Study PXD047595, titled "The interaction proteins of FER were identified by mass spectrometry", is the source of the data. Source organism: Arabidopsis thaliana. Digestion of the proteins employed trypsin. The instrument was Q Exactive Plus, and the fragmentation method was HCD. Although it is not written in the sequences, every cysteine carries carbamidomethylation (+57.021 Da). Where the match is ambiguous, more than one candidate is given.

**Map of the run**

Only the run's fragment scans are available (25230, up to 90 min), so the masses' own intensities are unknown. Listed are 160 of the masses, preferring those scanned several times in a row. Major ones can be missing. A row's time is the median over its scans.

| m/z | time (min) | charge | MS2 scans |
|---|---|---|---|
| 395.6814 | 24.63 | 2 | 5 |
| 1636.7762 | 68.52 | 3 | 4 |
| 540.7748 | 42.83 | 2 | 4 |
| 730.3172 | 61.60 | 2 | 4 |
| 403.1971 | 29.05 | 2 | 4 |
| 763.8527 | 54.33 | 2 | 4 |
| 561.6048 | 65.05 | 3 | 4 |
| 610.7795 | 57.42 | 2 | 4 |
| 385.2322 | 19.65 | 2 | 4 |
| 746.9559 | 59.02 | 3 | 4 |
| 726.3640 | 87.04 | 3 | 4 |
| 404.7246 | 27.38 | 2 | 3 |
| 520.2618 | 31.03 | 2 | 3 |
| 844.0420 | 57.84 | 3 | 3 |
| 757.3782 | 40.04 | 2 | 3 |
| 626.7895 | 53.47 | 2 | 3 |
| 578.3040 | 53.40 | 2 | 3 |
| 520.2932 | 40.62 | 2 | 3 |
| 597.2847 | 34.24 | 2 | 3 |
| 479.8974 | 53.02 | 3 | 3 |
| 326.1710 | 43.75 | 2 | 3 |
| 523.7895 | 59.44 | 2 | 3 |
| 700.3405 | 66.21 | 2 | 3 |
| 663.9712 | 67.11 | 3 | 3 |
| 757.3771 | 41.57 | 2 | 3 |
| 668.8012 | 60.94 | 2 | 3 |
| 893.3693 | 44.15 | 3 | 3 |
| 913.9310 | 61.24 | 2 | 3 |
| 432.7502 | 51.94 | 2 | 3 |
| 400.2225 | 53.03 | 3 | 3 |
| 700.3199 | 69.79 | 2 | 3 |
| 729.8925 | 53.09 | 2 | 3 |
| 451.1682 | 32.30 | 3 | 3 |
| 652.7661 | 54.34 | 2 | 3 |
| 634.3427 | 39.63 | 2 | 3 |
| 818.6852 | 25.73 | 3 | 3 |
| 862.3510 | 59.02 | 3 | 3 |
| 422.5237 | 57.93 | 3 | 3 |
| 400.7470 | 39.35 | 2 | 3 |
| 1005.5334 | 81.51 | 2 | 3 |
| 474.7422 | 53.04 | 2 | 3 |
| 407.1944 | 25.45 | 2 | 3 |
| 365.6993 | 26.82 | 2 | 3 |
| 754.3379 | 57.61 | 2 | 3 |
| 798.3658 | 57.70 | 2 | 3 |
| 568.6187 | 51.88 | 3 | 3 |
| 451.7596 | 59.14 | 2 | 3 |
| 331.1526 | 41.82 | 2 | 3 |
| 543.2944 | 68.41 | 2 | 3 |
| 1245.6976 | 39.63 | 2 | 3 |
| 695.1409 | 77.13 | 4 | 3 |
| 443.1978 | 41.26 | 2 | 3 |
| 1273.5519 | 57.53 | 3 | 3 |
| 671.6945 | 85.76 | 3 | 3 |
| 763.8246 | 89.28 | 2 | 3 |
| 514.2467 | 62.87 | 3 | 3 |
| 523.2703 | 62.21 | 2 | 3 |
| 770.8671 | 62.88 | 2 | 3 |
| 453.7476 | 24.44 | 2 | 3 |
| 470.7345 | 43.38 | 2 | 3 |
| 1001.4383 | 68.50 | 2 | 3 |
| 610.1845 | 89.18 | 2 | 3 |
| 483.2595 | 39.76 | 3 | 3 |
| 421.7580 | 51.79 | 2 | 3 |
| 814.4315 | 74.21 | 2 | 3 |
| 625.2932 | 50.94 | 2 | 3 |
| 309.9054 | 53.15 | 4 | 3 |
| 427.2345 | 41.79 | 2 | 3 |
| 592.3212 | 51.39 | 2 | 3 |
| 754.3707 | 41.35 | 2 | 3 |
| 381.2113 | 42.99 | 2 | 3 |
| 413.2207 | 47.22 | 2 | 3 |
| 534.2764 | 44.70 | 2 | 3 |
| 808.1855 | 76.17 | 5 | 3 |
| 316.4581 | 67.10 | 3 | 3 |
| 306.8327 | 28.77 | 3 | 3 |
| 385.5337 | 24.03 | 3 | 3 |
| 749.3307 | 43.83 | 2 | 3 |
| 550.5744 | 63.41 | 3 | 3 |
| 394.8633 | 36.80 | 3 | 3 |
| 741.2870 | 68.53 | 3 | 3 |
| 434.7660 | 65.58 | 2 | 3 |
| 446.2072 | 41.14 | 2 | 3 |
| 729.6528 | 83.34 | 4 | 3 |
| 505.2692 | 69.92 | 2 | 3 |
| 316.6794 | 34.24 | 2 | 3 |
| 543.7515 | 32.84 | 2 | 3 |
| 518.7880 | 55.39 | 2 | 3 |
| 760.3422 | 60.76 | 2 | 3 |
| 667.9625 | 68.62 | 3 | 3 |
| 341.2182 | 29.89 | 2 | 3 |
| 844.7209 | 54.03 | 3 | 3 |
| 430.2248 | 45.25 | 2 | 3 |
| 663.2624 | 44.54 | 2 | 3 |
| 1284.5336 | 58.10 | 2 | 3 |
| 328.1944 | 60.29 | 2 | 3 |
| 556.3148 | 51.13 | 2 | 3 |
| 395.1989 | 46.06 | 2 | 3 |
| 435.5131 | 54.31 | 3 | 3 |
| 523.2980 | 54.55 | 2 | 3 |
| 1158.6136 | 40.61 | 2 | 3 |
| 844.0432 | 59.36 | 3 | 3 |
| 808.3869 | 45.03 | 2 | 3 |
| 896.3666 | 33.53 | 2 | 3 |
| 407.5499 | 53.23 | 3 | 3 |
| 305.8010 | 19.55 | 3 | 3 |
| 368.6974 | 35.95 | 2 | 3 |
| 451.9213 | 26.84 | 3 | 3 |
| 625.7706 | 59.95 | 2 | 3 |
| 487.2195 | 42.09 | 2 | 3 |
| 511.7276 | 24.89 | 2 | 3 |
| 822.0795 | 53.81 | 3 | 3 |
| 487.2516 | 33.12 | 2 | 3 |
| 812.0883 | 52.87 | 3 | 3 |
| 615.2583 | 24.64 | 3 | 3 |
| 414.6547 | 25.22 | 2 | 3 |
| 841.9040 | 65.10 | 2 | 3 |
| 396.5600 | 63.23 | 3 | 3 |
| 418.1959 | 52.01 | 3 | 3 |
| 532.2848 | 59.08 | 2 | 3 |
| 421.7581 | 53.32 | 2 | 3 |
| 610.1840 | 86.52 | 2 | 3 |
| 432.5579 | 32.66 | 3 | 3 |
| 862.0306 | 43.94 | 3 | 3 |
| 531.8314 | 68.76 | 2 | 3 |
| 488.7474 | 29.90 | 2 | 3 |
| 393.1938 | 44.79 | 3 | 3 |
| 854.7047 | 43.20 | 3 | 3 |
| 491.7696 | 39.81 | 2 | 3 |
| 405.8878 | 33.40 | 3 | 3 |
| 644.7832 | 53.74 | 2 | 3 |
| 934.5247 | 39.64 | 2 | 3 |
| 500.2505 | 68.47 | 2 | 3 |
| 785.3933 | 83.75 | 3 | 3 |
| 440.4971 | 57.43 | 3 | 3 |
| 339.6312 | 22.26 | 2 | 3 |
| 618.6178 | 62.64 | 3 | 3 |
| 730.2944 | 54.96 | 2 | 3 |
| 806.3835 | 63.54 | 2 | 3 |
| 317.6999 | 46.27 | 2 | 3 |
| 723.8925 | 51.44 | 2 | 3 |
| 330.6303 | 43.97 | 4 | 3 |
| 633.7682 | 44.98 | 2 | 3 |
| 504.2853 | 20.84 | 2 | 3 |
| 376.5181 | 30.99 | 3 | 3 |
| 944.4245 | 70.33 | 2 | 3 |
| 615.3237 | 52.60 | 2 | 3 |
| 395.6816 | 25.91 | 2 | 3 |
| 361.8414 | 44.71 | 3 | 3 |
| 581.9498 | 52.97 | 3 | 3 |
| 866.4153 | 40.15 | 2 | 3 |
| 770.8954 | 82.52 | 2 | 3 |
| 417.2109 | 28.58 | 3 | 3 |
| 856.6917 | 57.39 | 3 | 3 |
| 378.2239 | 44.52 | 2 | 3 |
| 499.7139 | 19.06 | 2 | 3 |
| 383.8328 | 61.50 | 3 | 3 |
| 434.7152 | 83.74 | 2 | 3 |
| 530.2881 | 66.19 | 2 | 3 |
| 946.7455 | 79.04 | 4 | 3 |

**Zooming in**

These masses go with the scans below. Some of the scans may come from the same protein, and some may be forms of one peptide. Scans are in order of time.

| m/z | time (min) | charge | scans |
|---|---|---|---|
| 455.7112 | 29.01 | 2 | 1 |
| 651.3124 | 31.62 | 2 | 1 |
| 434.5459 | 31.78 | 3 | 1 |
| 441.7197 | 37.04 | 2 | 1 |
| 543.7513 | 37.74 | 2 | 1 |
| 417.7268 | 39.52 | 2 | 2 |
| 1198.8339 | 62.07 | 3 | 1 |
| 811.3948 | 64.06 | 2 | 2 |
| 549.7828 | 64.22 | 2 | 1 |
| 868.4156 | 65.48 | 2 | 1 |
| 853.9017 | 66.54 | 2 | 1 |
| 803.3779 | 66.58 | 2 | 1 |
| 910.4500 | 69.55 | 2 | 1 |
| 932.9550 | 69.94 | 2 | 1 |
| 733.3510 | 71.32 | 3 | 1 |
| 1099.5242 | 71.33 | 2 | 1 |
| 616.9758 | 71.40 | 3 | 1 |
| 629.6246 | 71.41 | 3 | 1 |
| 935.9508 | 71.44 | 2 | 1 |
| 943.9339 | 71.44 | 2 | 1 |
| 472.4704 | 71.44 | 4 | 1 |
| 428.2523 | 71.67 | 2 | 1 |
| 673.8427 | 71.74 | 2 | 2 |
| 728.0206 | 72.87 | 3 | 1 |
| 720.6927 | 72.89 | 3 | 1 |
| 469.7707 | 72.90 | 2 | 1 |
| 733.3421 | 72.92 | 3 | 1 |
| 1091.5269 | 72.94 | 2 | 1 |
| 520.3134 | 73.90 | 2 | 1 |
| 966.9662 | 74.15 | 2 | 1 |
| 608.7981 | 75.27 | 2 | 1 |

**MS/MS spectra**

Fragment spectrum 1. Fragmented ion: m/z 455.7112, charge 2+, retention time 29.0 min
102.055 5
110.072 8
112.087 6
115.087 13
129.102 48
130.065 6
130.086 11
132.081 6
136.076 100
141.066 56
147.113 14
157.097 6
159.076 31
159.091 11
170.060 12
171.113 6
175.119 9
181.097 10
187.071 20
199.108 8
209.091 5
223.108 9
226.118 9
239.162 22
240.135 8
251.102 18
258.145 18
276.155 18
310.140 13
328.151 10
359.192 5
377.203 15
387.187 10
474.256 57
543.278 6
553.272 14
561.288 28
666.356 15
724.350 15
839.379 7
Fragment matches:
mz,ion
147.113,y1
276.155,y2
377.203,y3
474.256,y4
561.288,y5
724.350,y6
839.379,y7
187.071,b2
129.102,y1-H2O
130.086,y1-NH3
258.145,y2-H2O
359.192,y3-H2O
543.278,y5-H2O
159.076,a2
171.113,int PT-CO
181.097,int PT-H2O
199.108,int PT
223.108,int YS-CO
251.102,int YS
310.140,int PTE-H2O
328.151,int PTE
102.055,immonium E
136.076,immonium Y
Possible sequences:
1. ADYSPTEK	99%
Source protein: Receptor-like protein kinase FERONIA (FER, Q9SCZ4)

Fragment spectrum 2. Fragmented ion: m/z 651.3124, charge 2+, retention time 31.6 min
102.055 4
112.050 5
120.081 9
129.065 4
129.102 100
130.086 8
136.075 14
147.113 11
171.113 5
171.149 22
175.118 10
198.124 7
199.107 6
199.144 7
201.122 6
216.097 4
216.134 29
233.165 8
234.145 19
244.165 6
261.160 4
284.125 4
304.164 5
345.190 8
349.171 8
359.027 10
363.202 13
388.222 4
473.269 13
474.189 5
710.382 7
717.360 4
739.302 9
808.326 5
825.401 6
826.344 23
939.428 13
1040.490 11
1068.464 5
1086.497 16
Fragment matches:
mz,ion
147.113,y1
234.145,y2
349.171,y3
739.302,y7
826.344,y8
939.428,y9
1086.497,y10
216.134,b2
363.202,b3
129.102,y1-H2O
130.086,y1-NH3
808.326,y8-H2O
198.124,b2-H2O
199.107,b2-NH3
345.190,b3-H2O
201.122,int LS
233.165,int FL-CO
261.160,int FL
102.055,immonium E
120.081,immonium F
Possible sequences:
1. SKFLSSSSEDSK	99%
Source protein: Receptor-like protein kinase FERONIA (FER, Q9SCZ4)

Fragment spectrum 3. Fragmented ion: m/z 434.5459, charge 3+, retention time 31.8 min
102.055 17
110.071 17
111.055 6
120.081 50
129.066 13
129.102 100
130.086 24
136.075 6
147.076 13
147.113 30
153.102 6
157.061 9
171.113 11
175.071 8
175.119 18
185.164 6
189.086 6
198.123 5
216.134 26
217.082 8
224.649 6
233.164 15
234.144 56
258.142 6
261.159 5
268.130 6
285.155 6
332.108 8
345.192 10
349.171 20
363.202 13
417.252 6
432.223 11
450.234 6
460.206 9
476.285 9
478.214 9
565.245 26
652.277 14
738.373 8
Same neutral mass as scan 2, at another charge and at about the same time. Recurring here: that scan's b2, b3, y1, y2 and y3.
Fragment matches:
mz,ion
147.113,y1
234.144,y2
349.171,y3
478.214,y4
565.245,y5
652.277,y6
216.134,b2
363.202,b3
476.285,b4
129.102,y1-H2O
130.086,y1-NH3
460.206,y4-H2O
198.123,b2-H2O
345.192,b3-H2O
147.076,int SS-CO
157.061,int SS-H2O
175.071,int SS
189.086,int SE-CO
217.082,int SE
233.164,int FL-CO
261.159,int FL
332.108,int SED
102.055,immonium E
120.081,immonium F
Possible sequences:
1. SKFLSSSSEDSK	99%
Source protein: Receptor-like protein kinase FERONIA (FER, Q9SCZ4)

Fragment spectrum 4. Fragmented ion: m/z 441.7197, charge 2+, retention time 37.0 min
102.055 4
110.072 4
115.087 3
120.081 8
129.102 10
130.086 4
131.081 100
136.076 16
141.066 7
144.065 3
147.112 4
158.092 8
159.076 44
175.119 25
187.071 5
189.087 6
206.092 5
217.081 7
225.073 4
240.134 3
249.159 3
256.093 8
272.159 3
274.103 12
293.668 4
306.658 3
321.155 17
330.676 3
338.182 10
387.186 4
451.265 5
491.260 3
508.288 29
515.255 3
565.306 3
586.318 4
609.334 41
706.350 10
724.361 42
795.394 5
Fragment matches:
mz,ion
175.119,y1
338.182,y2
451.265,y3
508.288,y4
609.334,y5
724.361,y6
795.394,y7
159.076,b2
274.103,b3
158.092,y1-NH3
321.155,y2-NH3
491.260,y4-NH3
706.350,y6-H2O
141.066,b2-H2O
256.093,b3-H2O
131.081,a2
187.071,int AD
189.087,int DT-CO
217.081,int DT
272.159,int TGL
387.186,int DTGL
136.076,immonium Y
Possible sequences:
1. SADTGLYR	99%
Source protein: Receptor-like protein kinase FERONIA (FER, Q9SCZ4)

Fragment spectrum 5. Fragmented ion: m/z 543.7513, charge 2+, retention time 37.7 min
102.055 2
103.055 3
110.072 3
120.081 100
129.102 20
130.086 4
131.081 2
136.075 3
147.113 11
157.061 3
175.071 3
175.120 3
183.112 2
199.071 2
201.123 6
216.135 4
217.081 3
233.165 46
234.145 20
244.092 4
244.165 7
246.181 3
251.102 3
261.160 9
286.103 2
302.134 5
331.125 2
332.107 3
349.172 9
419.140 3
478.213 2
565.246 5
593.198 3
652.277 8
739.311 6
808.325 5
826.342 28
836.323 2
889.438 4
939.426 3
Relative to scan 2, the neutral mass is about 215.12 Da lighter. The peaks in common include that scan's y1, y2, y3, y7, y8 and y9.
Fragment matches:
mz,ion
147.113,y1
234.145,y2
349.172,y3
478.213,y4
565.246,y5
652.277,y6
739.311,y7
826.342,y8
939.426,y9
261.160,b2
129.102,y1-H2O
130.086,y1-NH3
216.135,y2-H2O
808.325,y8-H2O
233.165,a2
157.061,int SS-H2O
175.071,int SS
183.112,int LS-H2O
199.071,int SE-H2O
201.123,int LS
217.081,int SE
332.107,int SED
419.140,int SSED
102.055,immonium E
120.081,immonium F
Possible sequences:
1. FLSSSSEDSK	99%
Source protein: Receptor-like protein kinase FERONIA (FER, Q9SCZ4)

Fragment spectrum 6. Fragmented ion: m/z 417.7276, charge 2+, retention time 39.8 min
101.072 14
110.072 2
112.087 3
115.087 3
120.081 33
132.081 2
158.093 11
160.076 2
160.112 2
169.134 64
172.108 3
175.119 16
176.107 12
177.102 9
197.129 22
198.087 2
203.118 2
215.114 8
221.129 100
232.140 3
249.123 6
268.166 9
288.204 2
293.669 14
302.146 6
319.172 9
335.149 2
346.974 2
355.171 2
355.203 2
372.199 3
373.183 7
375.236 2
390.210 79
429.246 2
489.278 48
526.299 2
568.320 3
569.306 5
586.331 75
Fragment matches:
mz,ion
175.119,y1
232.140,y2
319.172,y3
390.210,y4
489.278,y5
586.331,y6
293.669,y6²⁺
249.123,b2
158.093,y1-NH3
215.114,y2-NH3
302.146,y3-NH3
372.199,y4-H2O
373.183,y4-NH3
568.320,y6-H2O
569.306,y6-NH3
221.129,a2
169.134,int PV-CO
197.129,int PV
268.166,int PVA
112.087,immonium R-NH3
120.081,immonium F
Possible sequences:
1. TFPVASGR	99%
Source protein: Receptor-like protein kinase FERONIA (FER, Q9SCZ4)

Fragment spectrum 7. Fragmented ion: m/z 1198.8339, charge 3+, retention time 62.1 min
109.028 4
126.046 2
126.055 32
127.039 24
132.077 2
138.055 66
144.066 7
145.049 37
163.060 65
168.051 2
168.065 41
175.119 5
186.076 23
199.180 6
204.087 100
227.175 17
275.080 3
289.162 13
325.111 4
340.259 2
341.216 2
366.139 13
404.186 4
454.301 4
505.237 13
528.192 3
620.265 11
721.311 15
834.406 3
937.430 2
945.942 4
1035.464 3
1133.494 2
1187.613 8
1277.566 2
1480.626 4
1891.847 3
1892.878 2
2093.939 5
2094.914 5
Fragment matches: none made
Possible sequences: no peptide assigned

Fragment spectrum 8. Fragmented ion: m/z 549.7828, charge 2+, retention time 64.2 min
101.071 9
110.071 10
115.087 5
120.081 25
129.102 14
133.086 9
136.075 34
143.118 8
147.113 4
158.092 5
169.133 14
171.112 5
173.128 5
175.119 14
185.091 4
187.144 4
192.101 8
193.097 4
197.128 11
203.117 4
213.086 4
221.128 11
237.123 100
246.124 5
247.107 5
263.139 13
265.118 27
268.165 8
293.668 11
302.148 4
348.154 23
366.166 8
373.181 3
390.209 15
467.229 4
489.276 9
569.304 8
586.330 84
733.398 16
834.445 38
Compared with scan 6, the neutral mass is about 264.11 Da heavier. Shared peaks include that scan's y1, y4, y5, y6 and y6²⁺.
Fragment matches:
mz,ion
175.119,y1
390.209,y4
489.276,y5
586.330,y6
293.668,y6²⁺
733.398,y7
834.445,y8
265.118,b2
366.166,b3
158.092,y1-NH3
302.148,y3-NH3
373.181,y4-NH3
569.304,y6-NH3
247.107,b2-H2O
348.154,b3-H2O
237.123,a2
143.118,int VA-CO
169.133,int PV-CO
171.112,int VA
197.128,int PV
268.165,int PVA
120.081,immonium F
136.075,immonium Y
Possible sequences:
1. TYTFPVASGR	99%
Source protein: Receptor-like protein kinase FERONIA (FER, Q9SCZ4)

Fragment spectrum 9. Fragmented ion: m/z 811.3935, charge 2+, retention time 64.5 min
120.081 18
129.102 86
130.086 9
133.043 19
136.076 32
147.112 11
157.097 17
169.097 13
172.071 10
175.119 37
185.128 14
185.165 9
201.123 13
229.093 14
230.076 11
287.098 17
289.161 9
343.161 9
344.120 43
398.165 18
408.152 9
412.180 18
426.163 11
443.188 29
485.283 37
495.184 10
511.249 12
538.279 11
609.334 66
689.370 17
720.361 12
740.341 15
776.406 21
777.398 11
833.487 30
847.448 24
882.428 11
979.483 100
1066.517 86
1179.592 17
Fragment matches:
mz,ion
175.119,y1
609.334,y5
882.428,y8
979.483,y9
1066.517,y10
1179.592,y11
157.097,b2
443.188,b5
426.163,b5-NH3
129.102,a2
172.071,int GN
201.123,int IS
229.093,int GGN
230.076,int ND
287.098,int GND
343.161,int NDI
344.120,int GGND
136.076,immonium Y
Possible sequences:
1. VGGNDISPSADTGLYR	90%
Source protein: Receptor-like protein kinase FERONIA (FER, Q9SCZ4)

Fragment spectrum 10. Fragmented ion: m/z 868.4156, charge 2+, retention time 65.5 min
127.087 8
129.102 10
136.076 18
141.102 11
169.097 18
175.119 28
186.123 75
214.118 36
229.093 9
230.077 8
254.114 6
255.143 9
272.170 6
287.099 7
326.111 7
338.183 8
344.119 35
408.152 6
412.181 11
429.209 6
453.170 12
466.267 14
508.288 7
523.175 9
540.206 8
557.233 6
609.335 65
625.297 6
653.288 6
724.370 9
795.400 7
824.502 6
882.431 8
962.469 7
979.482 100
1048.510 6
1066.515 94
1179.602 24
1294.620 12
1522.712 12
Relative to scan 9, this peptide measures about 114.04 Da heavier. The peaks in common include that scan's y1, y5, y8, y9, y10 and y11. Shifted by that mass: that scan's b5 to 557.233 (b6 here).
Fragment matches:
mz,ion
175.119,y1
338.183,y2
508.288,y4
609.335,y5
795.400,y7
882.431,y8
979.482,y9
1066.515,y10
1179.602,y11
1294.620,y12
1522.712,y15
214.118,b2
557.233,b6
1048.510,y10-H2O
254.114,b3-NH3
540.206,b6-NH3
653.288,b7-NH3
186.123,a2
229.093,int GGN
230.077,int ND
287.099,int GND
344.119,int GGND
136.076,immonium Y
Possible sequences:
1. NVGGNDISPSADTGLYR	99%
Source protein: Receptor-like protein kinase FERONIA (FER, Q9SCZ4)

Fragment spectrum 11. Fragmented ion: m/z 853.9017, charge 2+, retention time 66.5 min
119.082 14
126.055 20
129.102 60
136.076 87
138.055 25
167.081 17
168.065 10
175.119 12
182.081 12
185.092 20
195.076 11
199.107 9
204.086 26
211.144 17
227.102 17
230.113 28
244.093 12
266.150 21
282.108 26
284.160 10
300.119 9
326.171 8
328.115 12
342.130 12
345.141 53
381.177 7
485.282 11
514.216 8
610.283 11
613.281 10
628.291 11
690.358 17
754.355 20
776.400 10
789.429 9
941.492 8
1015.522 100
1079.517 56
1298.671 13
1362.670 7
Fragment matches:
mz,ion
175.119,y1
754.355,y6
1079.517,y9
1362.670,y12
230.113,b2
345.141,b3
628.291,b6
690.358,y6-CH4SO
789.429,y7-CH4SO
1015.522,y9-CH4SO
1298.671,y12-CH4SO
328.115,b3-NH3
610.283,b6-H2O
266.150,int PSV-H2O
282.108,int DPS-H2O
284.160,int PSV
300.119,int DPS
326.171,int VPE
136.076,immonium Y
Possible sequences:
1. TQDPSVPEVPYM[+15.9949]TAR	50%
Source protein: Receptor-like protein kinase FERONIA (FER, Q9SCZ4), if the peptide is right

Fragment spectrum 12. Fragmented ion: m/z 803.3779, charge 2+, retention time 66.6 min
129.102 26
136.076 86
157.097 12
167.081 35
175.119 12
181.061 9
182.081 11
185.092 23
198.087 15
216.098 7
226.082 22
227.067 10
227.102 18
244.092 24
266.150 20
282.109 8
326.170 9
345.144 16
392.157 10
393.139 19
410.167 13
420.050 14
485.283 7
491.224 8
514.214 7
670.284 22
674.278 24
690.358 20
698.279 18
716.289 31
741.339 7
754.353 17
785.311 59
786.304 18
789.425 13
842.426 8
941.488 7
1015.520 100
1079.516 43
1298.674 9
Fragment matches:
mz,ion
175.119,y1
754.353,y6
1079.516,y9
244.092,b2
690.358,y6-CH4SO
789.425,y7-CH4SO
1015.520,y9-CH4SO
1298.674,y12-CH4SO
226.082,b2-H2O
227.067,b2-NH3
410.167,b4-H2O
216.098,a2
326.170,int VPE
136.076,immonium Y
Possible sequences:
1. QDPSVPEVPYM[+15.9949]TAR	60%
Source protein: Receptor-like protein kinase FERONIA (FER, Q9SCZ4), if the peptide is right

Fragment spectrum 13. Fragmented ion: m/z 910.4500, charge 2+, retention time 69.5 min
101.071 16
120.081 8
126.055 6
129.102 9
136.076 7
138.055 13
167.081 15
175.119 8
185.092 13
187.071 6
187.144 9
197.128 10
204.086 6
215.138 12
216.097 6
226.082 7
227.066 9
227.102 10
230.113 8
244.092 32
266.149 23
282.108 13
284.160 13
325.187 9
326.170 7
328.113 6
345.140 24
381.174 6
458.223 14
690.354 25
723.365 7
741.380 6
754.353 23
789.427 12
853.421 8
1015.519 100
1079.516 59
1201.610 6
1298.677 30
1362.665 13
Fragment matches:
mz,ion
175.119,y1
754.353,y6
853.421,y7
1079.516,y9
1362.665,y12
215.138,b2
458.223,b4
741.380,b7
690.354,y6-CH4SO
789.427,y7-CH4SO
1015.519,y9-CH4SO
1201.610,y11-CH4SO
1298.677,y12-CH4SO
197.128,b2-H2O
325.187,b3-H2O
326.170,b3-NH3
723.365,b7-H2O
187.144,a2
266.149,int PSV-H2O
284.160,int PSV
345.140,int TQD
101.071,immonium Q
136.076,immonium Y
Possible sequences:
1. LTQDPSVPEVPYM[+15.9949]TAR	90%
Source protein: Receptor-like protein kinase FERONIA (FER, Q9SCZ4)

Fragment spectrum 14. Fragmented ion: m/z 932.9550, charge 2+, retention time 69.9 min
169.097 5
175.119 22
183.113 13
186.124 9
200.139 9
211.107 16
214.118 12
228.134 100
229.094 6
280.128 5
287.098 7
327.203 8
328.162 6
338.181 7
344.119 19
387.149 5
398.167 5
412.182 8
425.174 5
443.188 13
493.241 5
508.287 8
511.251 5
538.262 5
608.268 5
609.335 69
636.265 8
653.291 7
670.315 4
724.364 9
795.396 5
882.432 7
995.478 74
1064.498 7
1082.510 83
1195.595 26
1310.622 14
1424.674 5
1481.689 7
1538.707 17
Against scan 10, this peptide measures about 129.08 Da heavier. The peaks in common include scan 10's y1, y2, y4, y5, y7 and y8. Shifted by that mass: that scan's y10 to 1195.595 (y11 here).
Fragment matches:
mz,ion
175.119,y1
338.181,y2
508.287,y4
609.335,y5
724.364,y6
795.396,y7
882.432,y8
995.478,y9
1082.510,y10
1195.595,y11
1310.622,y12
1424.674,y13
1481.689,y14
1538.707,y15
228.134,b2
327.203,b3
670.315,b7
1064.498,y10-H2O
211.107,b2-NH3
538.262,b6-NH3
653.291,b7-NH3
200.139,a2
186.124,int NV-CO
214.118,int NV
229.094,int GGN
287.098,int GND
328.162,int NVGG
344.119,int GGND
387.149,int P[+15.9949]SAD
Possible sequences:
1. LNVGGNDISP[+15.9949]SADTGLYR	90%
Source protein: Receptor-like protein kinase FERONIA (FER, Q9SCZ4)

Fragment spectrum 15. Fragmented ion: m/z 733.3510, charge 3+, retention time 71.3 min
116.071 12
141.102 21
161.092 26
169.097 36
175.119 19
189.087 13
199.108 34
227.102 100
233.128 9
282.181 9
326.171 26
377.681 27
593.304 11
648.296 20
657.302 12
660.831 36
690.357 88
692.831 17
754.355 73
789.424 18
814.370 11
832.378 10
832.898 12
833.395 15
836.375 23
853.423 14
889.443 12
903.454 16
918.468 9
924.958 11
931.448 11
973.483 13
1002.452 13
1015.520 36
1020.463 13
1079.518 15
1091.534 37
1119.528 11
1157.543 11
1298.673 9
Fragment matches:
mz,ion
175.119,y1
657.302,y5
754.355,y6
377.681,y6²⁺
853.423,y7
1079.518,y9
814.370,y14²⁺
189.087,b2
836.375,b8
1020.463,b10
1119.528,b11
593.304,y5-CH4SO
690.357,y6-CH4SO
789.424,y7-CH4SO
918.468,y8-CH4SO
1015.520,y9-CH4SO
1298.673,y12-CH4SO
1002.452,b10-H2O
161.092,a2
1091.534,a11
282.181,int PAL
326.171,int VPE
648.296,int PALTQD[+21.9819]
Possible sequences:
1. TSPALTQDPSVPEVPYM[+15.9949]TAR, carrying a sodium ion in place of a proton (+21.982 Da) at an undetermined site	40%
Source protein: Receptor-like protein kinase FERONIA (FER, Q9SCZ4), if the peptide is right

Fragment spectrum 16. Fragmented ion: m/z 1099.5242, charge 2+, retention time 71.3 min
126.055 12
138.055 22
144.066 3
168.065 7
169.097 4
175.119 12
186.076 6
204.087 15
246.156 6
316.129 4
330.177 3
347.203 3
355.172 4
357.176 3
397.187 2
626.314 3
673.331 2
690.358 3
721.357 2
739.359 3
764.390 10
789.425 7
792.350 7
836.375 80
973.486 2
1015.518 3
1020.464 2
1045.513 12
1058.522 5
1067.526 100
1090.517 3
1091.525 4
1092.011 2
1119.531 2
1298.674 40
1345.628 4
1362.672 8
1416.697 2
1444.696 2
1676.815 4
Fragment matches: none made
Possible sequences: no confident match

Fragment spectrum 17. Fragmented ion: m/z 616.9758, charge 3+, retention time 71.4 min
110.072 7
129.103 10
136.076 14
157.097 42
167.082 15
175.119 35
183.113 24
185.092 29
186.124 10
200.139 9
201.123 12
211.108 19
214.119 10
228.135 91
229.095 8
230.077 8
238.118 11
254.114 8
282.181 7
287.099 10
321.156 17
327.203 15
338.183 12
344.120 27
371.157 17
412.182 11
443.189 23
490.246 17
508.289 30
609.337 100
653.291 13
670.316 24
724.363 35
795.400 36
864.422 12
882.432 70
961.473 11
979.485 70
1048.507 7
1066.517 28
Relative to scan 14, the neutral mass is about 15.99 Da lighter. Recurring here: scan 14's b7, y1, y2, y4, y5, y6, y7 and y8. Shifted by that mass: that scan's y9 to 979.485, y10 to 1066.517.
Fragment matches:
mz,ion
175.119,y1
338.183,y2
508.289,y4
609.337,y5
724.363,y6
795.400,y7
882.432,y8
979.485,y9
490.246,y9²⁺
1066.517,y10
228.135,b2
327.203,b3
670.316,b7
321.156,y2-NH3
864.422,y8-H2O
961.473,y9-H2O
1048.507,y10-H2O
211.108,b2-NH3
653.291,b7-NH3
200.139,a2
129.103,int VG-CO
157.097,int VG
167.082,int SP-H2O
183.113,int IS-H2O
185.092,int SP
186.124,int NV-CO
201.123,int IS
214.119,int NV
229.095,int GGN
230.077,int ND
287.099,int GND
344.120,int GGND
371.157,int PSAD
136.076,immonium Y
Possible sequences:
1. LNVGGNDISPSADTGLYR	99%
Source protein: Receptor-like protein kinase FERONIA (FER, Q9SCZ4)

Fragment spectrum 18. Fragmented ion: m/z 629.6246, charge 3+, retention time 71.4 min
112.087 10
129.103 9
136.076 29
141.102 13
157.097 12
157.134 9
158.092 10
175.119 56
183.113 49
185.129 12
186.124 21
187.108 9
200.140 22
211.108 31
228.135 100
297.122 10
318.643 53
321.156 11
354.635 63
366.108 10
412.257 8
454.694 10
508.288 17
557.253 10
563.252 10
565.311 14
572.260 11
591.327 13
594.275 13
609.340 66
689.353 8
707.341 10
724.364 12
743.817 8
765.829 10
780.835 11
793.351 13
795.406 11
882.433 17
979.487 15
Compared with scan 17, this peptide measures about 37.95 Da heavier. The peaks in common include that scan's b2, y1, y4, y5, y6, y7, y8 and y9.
Fragment matches:
mz,ion
175.119,y1
508.288,y4
609.340,y5
724.364,y6
795.406,y7
882.433,y8
979.487,y9
780.835,y15²⁺
228.135,b2
158.092,y1-NH3
321.156,y2-NH3
591.327,y5-H2O
707.341,y6-NH3
743.817,y14-NH3²⁺
211.108,b2-NH3
200.140,a2
129.103,int VG-CO
157.097,int VG
112.087,immonium R-NH3
136.076,immonium Y
Possible sequences:
1. LNVGGNDISPSADTGLYR, carrying a calcium ion in place of two protons (+37.947 Da) at an undetermined site	90%
Source protein: Receptor-like protein kinase FERONIA (FER, Q9SCZ4)

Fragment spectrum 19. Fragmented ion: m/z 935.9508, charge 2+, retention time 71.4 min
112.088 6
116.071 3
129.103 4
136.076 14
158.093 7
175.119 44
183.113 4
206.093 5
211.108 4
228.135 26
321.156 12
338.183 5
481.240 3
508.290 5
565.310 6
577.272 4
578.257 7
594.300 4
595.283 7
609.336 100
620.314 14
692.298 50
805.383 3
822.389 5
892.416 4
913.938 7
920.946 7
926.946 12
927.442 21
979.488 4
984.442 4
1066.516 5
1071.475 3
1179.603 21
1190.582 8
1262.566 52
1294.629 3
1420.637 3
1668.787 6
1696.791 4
Fragment matches: none made
Possible sequences: not identified

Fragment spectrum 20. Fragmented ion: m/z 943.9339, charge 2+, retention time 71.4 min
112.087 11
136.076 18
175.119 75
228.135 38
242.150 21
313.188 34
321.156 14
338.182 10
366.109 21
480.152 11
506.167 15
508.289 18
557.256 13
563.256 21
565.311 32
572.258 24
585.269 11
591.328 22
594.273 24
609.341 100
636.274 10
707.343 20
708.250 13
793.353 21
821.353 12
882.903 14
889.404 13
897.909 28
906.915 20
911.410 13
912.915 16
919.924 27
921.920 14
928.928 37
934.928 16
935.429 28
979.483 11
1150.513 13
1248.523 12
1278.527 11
Fragment matches:
mz,ion
175.119,y1
338.182,y2
508.289,y4
609.341,y5
979.483,y9
228.135,b2
821.353,b8
1278.527,b13
321.156,y2-NH3
591.328,y5-H2O
707.343,y6-NH3
793.353,a8
934.928,precursor-H2O²⁺
935.429,precursor-NH3²⁺
112.087,immonium R-NH3
136.076,immonium Y
Possible sequences:
1. LNVGGNDISPSADTGLYR and a calcium ion in place of two protons (+37.947 Da), position not fixed by the fragments	40%
Source protein: Receptor-like protein kinase FERONIA (FER, Q9SCZ4), if the peptide is right

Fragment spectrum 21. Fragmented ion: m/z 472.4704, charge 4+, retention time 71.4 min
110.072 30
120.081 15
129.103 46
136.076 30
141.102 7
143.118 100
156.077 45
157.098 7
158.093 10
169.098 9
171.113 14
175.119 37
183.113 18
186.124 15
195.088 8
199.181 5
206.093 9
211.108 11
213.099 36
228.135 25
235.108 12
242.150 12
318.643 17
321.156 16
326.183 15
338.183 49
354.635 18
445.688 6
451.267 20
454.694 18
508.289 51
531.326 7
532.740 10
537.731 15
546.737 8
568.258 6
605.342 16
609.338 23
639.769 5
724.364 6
Fragment matches:
mz,ion
175.119,y1
338.183,y2
451.267,y3
508.289,y4
609.338,y5
724.364,y6
228.135,b2
158.093,y1-NH3
321.156,y2-NH3
211.108,b2-NH3
136.076,immonium Y
Possible sequences:
1. LNVGGNDISPSADTGLYR plus a calcium ion in place of two protons (+37.947 Da), site not determined	40%
Source protein: Receptor-like protein kinase FERONIA (FER, Q9SCZ4), if the peptide is right

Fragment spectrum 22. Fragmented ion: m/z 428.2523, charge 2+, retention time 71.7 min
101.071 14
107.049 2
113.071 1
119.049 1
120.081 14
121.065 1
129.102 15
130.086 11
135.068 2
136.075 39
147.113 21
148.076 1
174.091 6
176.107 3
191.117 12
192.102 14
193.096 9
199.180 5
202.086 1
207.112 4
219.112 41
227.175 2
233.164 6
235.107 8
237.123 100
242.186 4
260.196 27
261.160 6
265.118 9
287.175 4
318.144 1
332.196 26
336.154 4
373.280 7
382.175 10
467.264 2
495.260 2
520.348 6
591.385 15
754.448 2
Fragment matches:
mz,ion
147.113,y1
260.196,y2
373.280,y3
520.348,y4
591.385,y5
754.448,y6
265.118,b2
336.154,b3
129.102,y1-H2O
130.086,y1-NH3
242.186,y2-H2O
318.144,b3-H2O
237.123,a2
191.117,int AF-CO
199.180,int II-CO
207.112,int YA-CO
219.112,int AF
227.175,int II
233.164,int FI-CO
235.107,int YA
261.160,int FI
332.196,int AFI
382.175,int YAF
495.260,int YAFI
120.081,immonium F
136.075,immonium Y
Possible sequences:
1. TYAFIIK	99%
Source protein: Receptor-like protein kinase FERONIA (FER, Q9SCZ4)

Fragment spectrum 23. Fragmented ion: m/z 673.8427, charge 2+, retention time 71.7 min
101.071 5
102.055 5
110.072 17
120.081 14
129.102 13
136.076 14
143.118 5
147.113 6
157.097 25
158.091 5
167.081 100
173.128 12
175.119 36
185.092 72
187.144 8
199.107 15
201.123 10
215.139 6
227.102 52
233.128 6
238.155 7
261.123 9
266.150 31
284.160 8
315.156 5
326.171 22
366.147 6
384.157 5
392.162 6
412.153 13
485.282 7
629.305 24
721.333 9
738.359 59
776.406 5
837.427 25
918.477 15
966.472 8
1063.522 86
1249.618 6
Fragment matches:
mz,ion
175.119,y1
738.359,y6
837.427,y7
966.472,y8
1063.522,y9
1249.618,y11
185.092,b2
284.160,b3
158.091,y1-NH3
721.333,y6-NH3
167.081,b2-H2O
266.150,b3-H2O
157.097,a2
199.107,int PE-CO
227.102,int PE
233.128,int PY-CO
261.123,int PY
326.171,int VPE
392.162,int PYM
102.055,immonium E
136.076,immonium Y
Possible sequences:
1. PSVPEVPYMTAR	99%
Source protein: Receptor-like protein kinase FERONIA (FER, Q9SCZ4)

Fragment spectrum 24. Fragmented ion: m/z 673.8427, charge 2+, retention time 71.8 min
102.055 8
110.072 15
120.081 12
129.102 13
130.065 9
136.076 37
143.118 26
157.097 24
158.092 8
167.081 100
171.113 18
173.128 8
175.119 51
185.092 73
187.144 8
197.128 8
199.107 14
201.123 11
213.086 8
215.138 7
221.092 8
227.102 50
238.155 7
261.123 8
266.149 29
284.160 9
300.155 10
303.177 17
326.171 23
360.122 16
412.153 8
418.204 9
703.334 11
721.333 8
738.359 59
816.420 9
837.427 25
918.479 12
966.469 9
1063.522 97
The same precursor as scan 23 and at about the same time. The peaks in common include scan 23's b2, b3, y1, y6, y7, y8 and y9.
Fragment matches:
mz,ion
175.119,y1
738.359,y6
837.427,y7
966.469,y8
1063.522,y9
185.092,b2
284.160,b3
158.092,y1-NH3
721.333,y6-NH3
167.081,b2-H2O
266.149,b3-H2O
157.097,a2
197.128,int VP
199.107,int PE-CO
227.102,int PE
261.123,int PY
326.171,int VPE
102.055,immonium E
136.076,immonium Y
Possible sequences:
1. PSVPEVPYMTAR	99%
Source protein: Receptor-like protein kinase FERONIA (FER, Q9SCZ4)

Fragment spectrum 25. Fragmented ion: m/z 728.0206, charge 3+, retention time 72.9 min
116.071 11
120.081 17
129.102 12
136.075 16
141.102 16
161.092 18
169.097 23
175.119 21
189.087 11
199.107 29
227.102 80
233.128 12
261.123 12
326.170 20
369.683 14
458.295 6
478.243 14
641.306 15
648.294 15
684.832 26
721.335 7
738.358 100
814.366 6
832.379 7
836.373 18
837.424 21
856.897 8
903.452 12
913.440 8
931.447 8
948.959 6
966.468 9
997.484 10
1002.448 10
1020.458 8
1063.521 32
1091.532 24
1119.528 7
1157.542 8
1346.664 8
Relative to scan 23, this peptide measures about 835.37 Da heavier. The peaks in common include scan 23's y1, y6, y7, y8 and y9. Shifted by that mass: that scan's b2 to 1020.458 (b10 here), b3 to 1119.528 (b11 here).
Fragment matches:
mz,ion
175.119,y1
478.243,y4
641.306,y5
738.358,y6
369.683,y6²⁺
837.424,y7
966.468,y8
1063.521,y9
1346.664,y12
856.897,y15²⁺
913.440,y16²⁺
948.959,y17²⁺
997.484,y18²⁺
189.087,b2
836.373,b8
1020.458,b10
1119.528,b11
721.335,y6-NH3
1002.448,b10-H2O
161.092,a2
1091.532,a11
141.102,int PA-CO
169.097,int PA
199.107,int PE-CO
227.102,int PE
233.128,int PY-CO
261.123,int PY
326.170,int VPE
648.294,int PALTQD[+21.9819]
136.075,immonium Y
Possible sequences:
1. TSPALTQDPSVPEVPYMTAR with a sodium ion in place of a proton (+21.982 Da); the site is not settled	90%
Source protein: Receptor-like protein kinase FERONIA (FER, Q9SCZ4)

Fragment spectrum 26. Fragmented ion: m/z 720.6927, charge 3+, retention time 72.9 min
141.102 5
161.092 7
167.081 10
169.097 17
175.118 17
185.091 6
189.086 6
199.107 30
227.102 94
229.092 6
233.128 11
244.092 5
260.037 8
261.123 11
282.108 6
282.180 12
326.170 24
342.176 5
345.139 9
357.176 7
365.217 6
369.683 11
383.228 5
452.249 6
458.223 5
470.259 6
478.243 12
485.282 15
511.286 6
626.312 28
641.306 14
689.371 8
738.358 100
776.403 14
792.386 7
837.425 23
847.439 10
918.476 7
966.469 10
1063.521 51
Against scan 25, the neutral mass is about 21.98 Da lighter. Shared peaks include scan 25's y1, y4, y5, y6, y6²⁺, y7, y8 and y9.
Fragment matches:
mz,ion
175.118,y1
478.243,y4
641.306,y5
738.358,y6
369.683,y6²⁺
837.425,y7
966.469,y8
1063.521,y9
189.086,b2
357.176,b4
470.259,b5
452.249,b5-H2O
161.092,a2
141.102,int PA-CO
167.081,int SP-H2O
169.097,int PA
185.091,int SP
199.107,int PE-CO
227.102,int PE
233.128,int PY-CO
244.092,int QD
261.123,int PY
282.180,int PAL
326.170,int VPE
345.139,int TQD
383.228,int PALT
458.223,int LTQD
511.286,int PALTQ
626.312,int PALTQD
Possible sequences:
1. TSPALTQDPSVPEVPYMTAR	99%
Source protein: Receptor-like protein kinase FERONIA (FER, Q9SCZ4)

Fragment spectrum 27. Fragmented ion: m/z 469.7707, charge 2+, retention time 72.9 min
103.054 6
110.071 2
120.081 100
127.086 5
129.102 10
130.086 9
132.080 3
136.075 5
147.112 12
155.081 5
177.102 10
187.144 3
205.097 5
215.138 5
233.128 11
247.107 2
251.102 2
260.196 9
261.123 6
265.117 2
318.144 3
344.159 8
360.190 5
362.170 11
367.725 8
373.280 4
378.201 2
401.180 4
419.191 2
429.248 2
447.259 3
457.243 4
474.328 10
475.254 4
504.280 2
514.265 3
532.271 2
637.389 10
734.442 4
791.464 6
Fragment matches:
mz,ion
147.112,y1
260.196,y2
373.280,y3
474.328,y4
637.389,y5
734.442,y6
367.725,y6²⁺
791.464,y7
205.097,b2
129.102,y1-H2O
130.086,y1-NH3
177.102,a2
127.086,int GP-CO
155.081,int GP
187.144,int TL-CO
215.138,int TL
233.128,int PY-CO
247.107,int YT-H2O
261.123,int PY
265.117,int YT
318.144,int GPY
344.159,int PYT-H2O
360.190,int YTL-H2O
362.170,int PYT
378.201,int YTL
419.191,int GPYT
475.254,int PYTL
120.081,immonium F
136.075,immonium Y
Possible sequences:
1. FGPYTLLK	99%
Source protein: Receptor-like protein kinase FERONIA (FER, Q9SCZ4)

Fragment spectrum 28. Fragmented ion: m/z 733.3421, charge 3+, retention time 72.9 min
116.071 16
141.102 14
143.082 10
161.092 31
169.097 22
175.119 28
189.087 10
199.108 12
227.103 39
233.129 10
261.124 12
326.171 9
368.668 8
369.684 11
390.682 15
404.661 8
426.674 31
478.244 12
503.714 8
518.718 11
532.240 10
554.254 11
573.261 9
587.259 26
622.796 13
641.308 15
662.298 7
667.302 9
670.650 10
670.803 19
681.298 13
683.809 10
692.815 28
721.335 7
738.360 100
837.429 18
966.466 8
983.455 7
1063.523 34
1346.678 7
Fragment matches:
mz,ion
175.119,y1
478.244,y4
641.308,y5
738.360,y6
369.684,y6²⁺
837.429,y7
966.466,y8
1063.523,y9
1346.678,y12
670.650,y18³⁺
189.087,b2
721.335,y6-NH3
161.092,a2
141.102,int PA-CO
169.097,int PA
199.108,int PE-CO
227.103,int PE
233.129,int PY-CO
261.124,int PY
326.171,int VPE
Possible sequences:
1. TSPALTQDPSVPEVPYMTAR with a calcium ion in place of two protons (+37.947 Da); the site is not settled	40%
Source protein: Receptor-like protein kinase FERONIA (FER, Q9SCZ4), if the peptide is right

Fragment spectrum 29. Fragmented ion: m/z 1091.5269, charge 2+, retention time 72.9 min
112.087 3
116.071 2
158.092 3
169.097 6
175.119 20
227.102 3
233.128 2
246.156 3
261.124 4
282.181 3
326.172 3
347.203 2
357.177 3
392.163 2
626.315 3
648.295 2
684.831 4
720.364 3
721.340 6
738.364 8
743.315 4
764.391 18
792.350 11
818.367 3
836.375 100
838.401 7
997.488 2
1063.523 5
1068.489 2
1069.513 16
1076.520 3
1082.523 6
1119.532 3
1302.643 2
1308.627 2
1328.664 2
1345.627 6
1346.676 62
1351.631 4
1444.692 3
Fragment matches:
mz,ion
175.119,y1
246.156,y2
347.203,y3
738.364,y6
1063.523,y9
1346.676,y12
997.488,y18²⁺
357.177,b4
836.375,b8
1119.532,b11
1345.627,b13
1444.692,b14
158.092,y1-NH3
721.340,y6-NH3
1328.664,y12-H2O
818.367,b8-H2O
1082.523,precursor-H2O²⁺
169.097,int PA
227.102,int PE
233.128,int PY-CO
261.124,int PY
282.181,int PAL
326.172,int VPE
392.163,int PYM
648.295,int PALTQD[+21.9819]
112.087,immonium R-NH3
Possible sequences:
1. TSPALTQDPSVPEVPYMTAR + a sodium ion in place of a proton (+21.982 Da) (site open)	40%
Source protein: Receptor-like protein kinase FERONIA (FER, Q9SCZ4), if the peptide is right

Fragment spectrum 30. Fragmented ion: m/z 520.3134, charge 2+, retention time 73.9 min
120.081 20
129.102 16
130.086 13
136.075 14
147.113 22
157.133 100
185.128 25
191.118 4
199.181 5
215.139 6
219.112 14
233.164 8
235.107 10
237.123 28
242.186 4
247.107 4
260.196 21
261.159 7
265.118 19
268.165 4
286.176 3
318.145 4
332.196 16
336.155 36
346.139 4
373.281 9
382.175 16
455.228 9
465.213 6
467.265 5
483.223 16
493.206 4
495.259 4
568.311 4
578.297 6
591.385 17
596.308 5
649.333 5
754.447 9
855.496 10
Compared with scan 22, the neutral mass is about 184.12 Da heavier. Recurring here: that scan's y1, y2, y3, y5 and y6.
Fragment matches:
mz,ion
147.113,y1
260.196,y2
373.281,y3
591.385,y5
754.447,y6
855.496,y7
185.128,b2
286.176,b3
129.102,y1-H2O
130.086,y1-NH3
242.186,y2-H2O
268.165,b3-H2O
649.333,b6-H2O
157.133,a2
191.118,int AF-CO
215.139,int LT
219.112,int AF
233.164,int FI-CO
235.107,int YA
237.123,int TY-CO
247.107,int TY-H2O
261.159,int FI
265.118,int TY
318.145,int TYA-H2O
332.196,int AFI
336.155,int TYA
382.175,int YAF
483.223,int TYAF
495.259,int YAFI
120.081,immonium F
136.075,immonium Y
Possible sequences:
1. ALTYAFIIK	99%
Source protein: Receptor-like protein kinase FERONIA (FER, Q9SCZ4)

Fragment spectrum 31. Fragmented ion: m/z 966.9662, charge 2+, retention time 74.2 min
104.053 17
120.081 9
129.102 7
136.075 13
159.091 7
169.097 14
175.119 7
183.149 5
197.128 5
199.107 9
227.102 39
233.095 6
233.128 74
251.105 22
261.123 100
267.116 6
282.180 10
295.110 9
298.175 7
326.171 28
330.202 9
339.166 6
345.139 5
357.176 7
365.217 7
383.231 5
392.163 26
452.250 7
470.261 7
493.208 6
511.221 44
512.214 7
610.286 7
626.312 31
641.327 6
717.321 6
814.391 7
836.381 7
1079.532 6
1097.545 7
Against scan 26, this peptide measures about 227.14 Da lighter. Shared peaks include scan 26's b4 and b5. Shifted by that mass: that scan's y4 to 251.105 (y2 here), y6 to 511.221 (y4 here), y7 to 610.286 (y5 here), y9 to 836.381 (y7 here).
Fragment matches:
mz,ion
251.105,y2
511.221,y4
610.286,y5
836.381,y7
357.176,b4
470.261,b5
814.391,b8
1097.545,b11
233.095,y2-H2O
493.208,y4-H2O
339.166,b4-H2O
452.250,b5-H2O
1079.532,b11-H2O
282.180,int PAL
326.171,int VPE
345.139,int TQD
383.231,int PALT
392.163,int PYM
626.312,int PALTQD
717.321,int PEVPYM
104.053,immonium M
136.075,immonium Y
Possible sequences:
1. TSPALTQDPSVPEVPYMT	90%
Source protein: Receptor-like protein kinase FERONIA (FER, Q9SCZ4)

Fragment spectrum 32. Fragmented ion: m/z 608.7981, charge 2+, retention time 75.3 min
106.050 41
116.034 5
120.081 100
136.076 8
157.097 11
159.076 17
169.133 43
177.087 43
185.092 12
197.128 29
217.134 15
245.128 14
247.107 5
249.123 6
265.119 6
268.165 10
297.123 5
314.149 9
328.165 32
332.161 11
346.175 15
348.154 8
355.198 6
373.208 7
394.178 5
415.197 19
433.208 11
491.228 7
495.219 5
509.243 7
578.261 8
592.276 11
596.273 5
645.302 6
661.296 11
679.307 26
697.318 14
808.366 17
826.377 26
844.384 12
Fragment matches:
mz,ion
106.050,y1
177.087,y2
373.208,y4
185.092,b2
332.161,b3
433.208,b4
596.273,b5
697.318,b6
844.384,b7
159.076,y2-H2O
355.198,y4-H2O
314.149,b3-H2O
415.197,b4-H2O
578.261,b5-H2O
679.307,b6-H2O
826.377,b7-H2O
157.097,a2
169.133,int PV-CO
197.128,int PV
217.134,int PF-CO
245.128,int PF
247.107,int TY-H2O
249.123,int FT
265.119,int TY
268.165,int PVA
328.165,int PFT-H2O
346.175,int PFT
509.243,int PFTY
120.081,immonium F
136.076,immonium Y
Possible sequences:
1. SPFTYTFPVAS	99%
Source protein: Receptor-like protein kinase FERONIA (FER, Q9SCZ4)

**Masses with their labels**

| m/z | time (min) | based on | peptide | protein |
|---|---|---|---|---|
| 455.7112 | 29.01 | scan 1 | ADYSPTEK | FER |
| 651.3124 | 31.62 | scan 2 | SKFLSSSSEDSK | FER |
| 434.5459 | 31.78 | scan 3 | SKFLSSSSEDSK | FER |
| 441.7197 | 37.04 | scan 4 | SADTGLYR | FER |
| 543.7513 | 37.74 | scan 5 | FLSSSSEDSK | FER |
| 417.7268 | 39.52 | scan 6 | TFPVASGR | FER |
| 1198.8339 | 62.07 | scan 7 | no label | - |
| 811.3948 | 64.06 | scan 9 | VGGNDISPSADTGLYR | FER |
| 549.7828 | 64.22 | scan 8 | TYTFPVASGR | FER |
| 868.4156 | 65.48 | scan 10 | NVGGNDISPSADTGLYR | FER |
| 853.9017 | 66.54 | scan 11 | TQDPSVPEVPYM[+15.9949]TAR (uncertain) | FER, if the peptide is right |
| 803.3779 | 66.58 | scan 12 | QDPSVPEVPYM[+15.9949]TAR (uncertain) | FER, if the peptide is right |
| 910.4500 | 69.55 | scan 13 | LTQDPSVPEVPYM[+15.9949]TAR | FER |
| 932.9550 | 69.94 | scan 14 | LNVGGNDISP[+15.9949]SADTGLYR | FER |
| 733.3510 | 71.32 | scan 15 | TSPALTQDPSVPEVPYM[+15.9949]TAR plus a sodium ion in place of a proton (+21.982 Da), site not determined (only a guess) | FER, if the peptide is right |
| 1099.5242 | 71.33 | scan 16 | no label | - |
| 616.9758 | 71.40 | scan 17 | LNVGGNDISPSADTGLYR | FER |
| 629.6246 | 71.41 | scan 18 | LNVGGNDISPSADTGLYR with a calcium ion in place of two protons (+37.947 Da) (unlocalised) | FER |
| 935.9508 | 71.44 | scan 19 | no label | - |
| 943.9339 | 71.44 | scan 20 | LNVGGNDISPSADTGLYR with a calcium ion in place of two protons (+37.947 Da) (unlocalised) (only a guess) | FER, if the peptide is right |
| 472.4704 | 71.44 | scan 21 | LNVGGNDISPSADTGLYR plus a calcium ion in place of two protons (+37.947 Da), site not determined (only a guess) | FER, if the peptide is right |
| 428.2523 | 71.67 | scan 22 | TYAFIIK | FER |
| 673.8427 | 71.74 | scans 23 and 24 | PSVPEVPYMTAR | FER |
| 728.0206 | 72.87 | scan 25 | TSPALTQDPSVPEVPYMTAR with a sodium ion in place of a proton (+21.982 Da) (unlocalised) | FER |
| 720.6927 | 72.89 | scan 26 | TSPALTQDPSVPEVPYMTAR | FER |
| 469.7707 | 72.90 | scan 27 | FGPYTLLK | FER |
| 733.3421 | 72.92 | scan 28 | TSPALTQDPSVPEVPYMTAR with a calcium ion in place of two protons (+37.947 Da); the site is not settled (only a guess) | FER, if the peptide is right |
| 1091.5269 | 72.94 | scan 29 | TSPALTQDPSVPEVPYMTAR and a sodium ion in place of a proton (+21.982 Da), position not fixed by the fragments (only a guess) | FER, if the peptide is right |
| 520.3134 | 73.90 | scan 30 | ALTYAFIIK | FER |
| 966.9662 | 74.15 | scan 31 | TSPALTQDPSVPEVPYMT | FER |
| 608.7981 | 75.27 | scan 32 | SPFTYTFPVAS | FER |

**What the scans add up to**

- Scans 1, 2, 3, 4, 5, 6, 8, 9, 10, 13, 14, 17, 18, 22, 23, 24, 25, 26, 27, 30, 31 and 32: 17 peptides of Receptor-like protein kinase FERONIA (FER, Q9SCZ4). These scans cover residues 28-35, 61-92, 96-108, 134-141, 151-159 and 229-246 of its 895 residues. Scans 11, 12, 15, 20, 21, 28 and 29 may belong here too.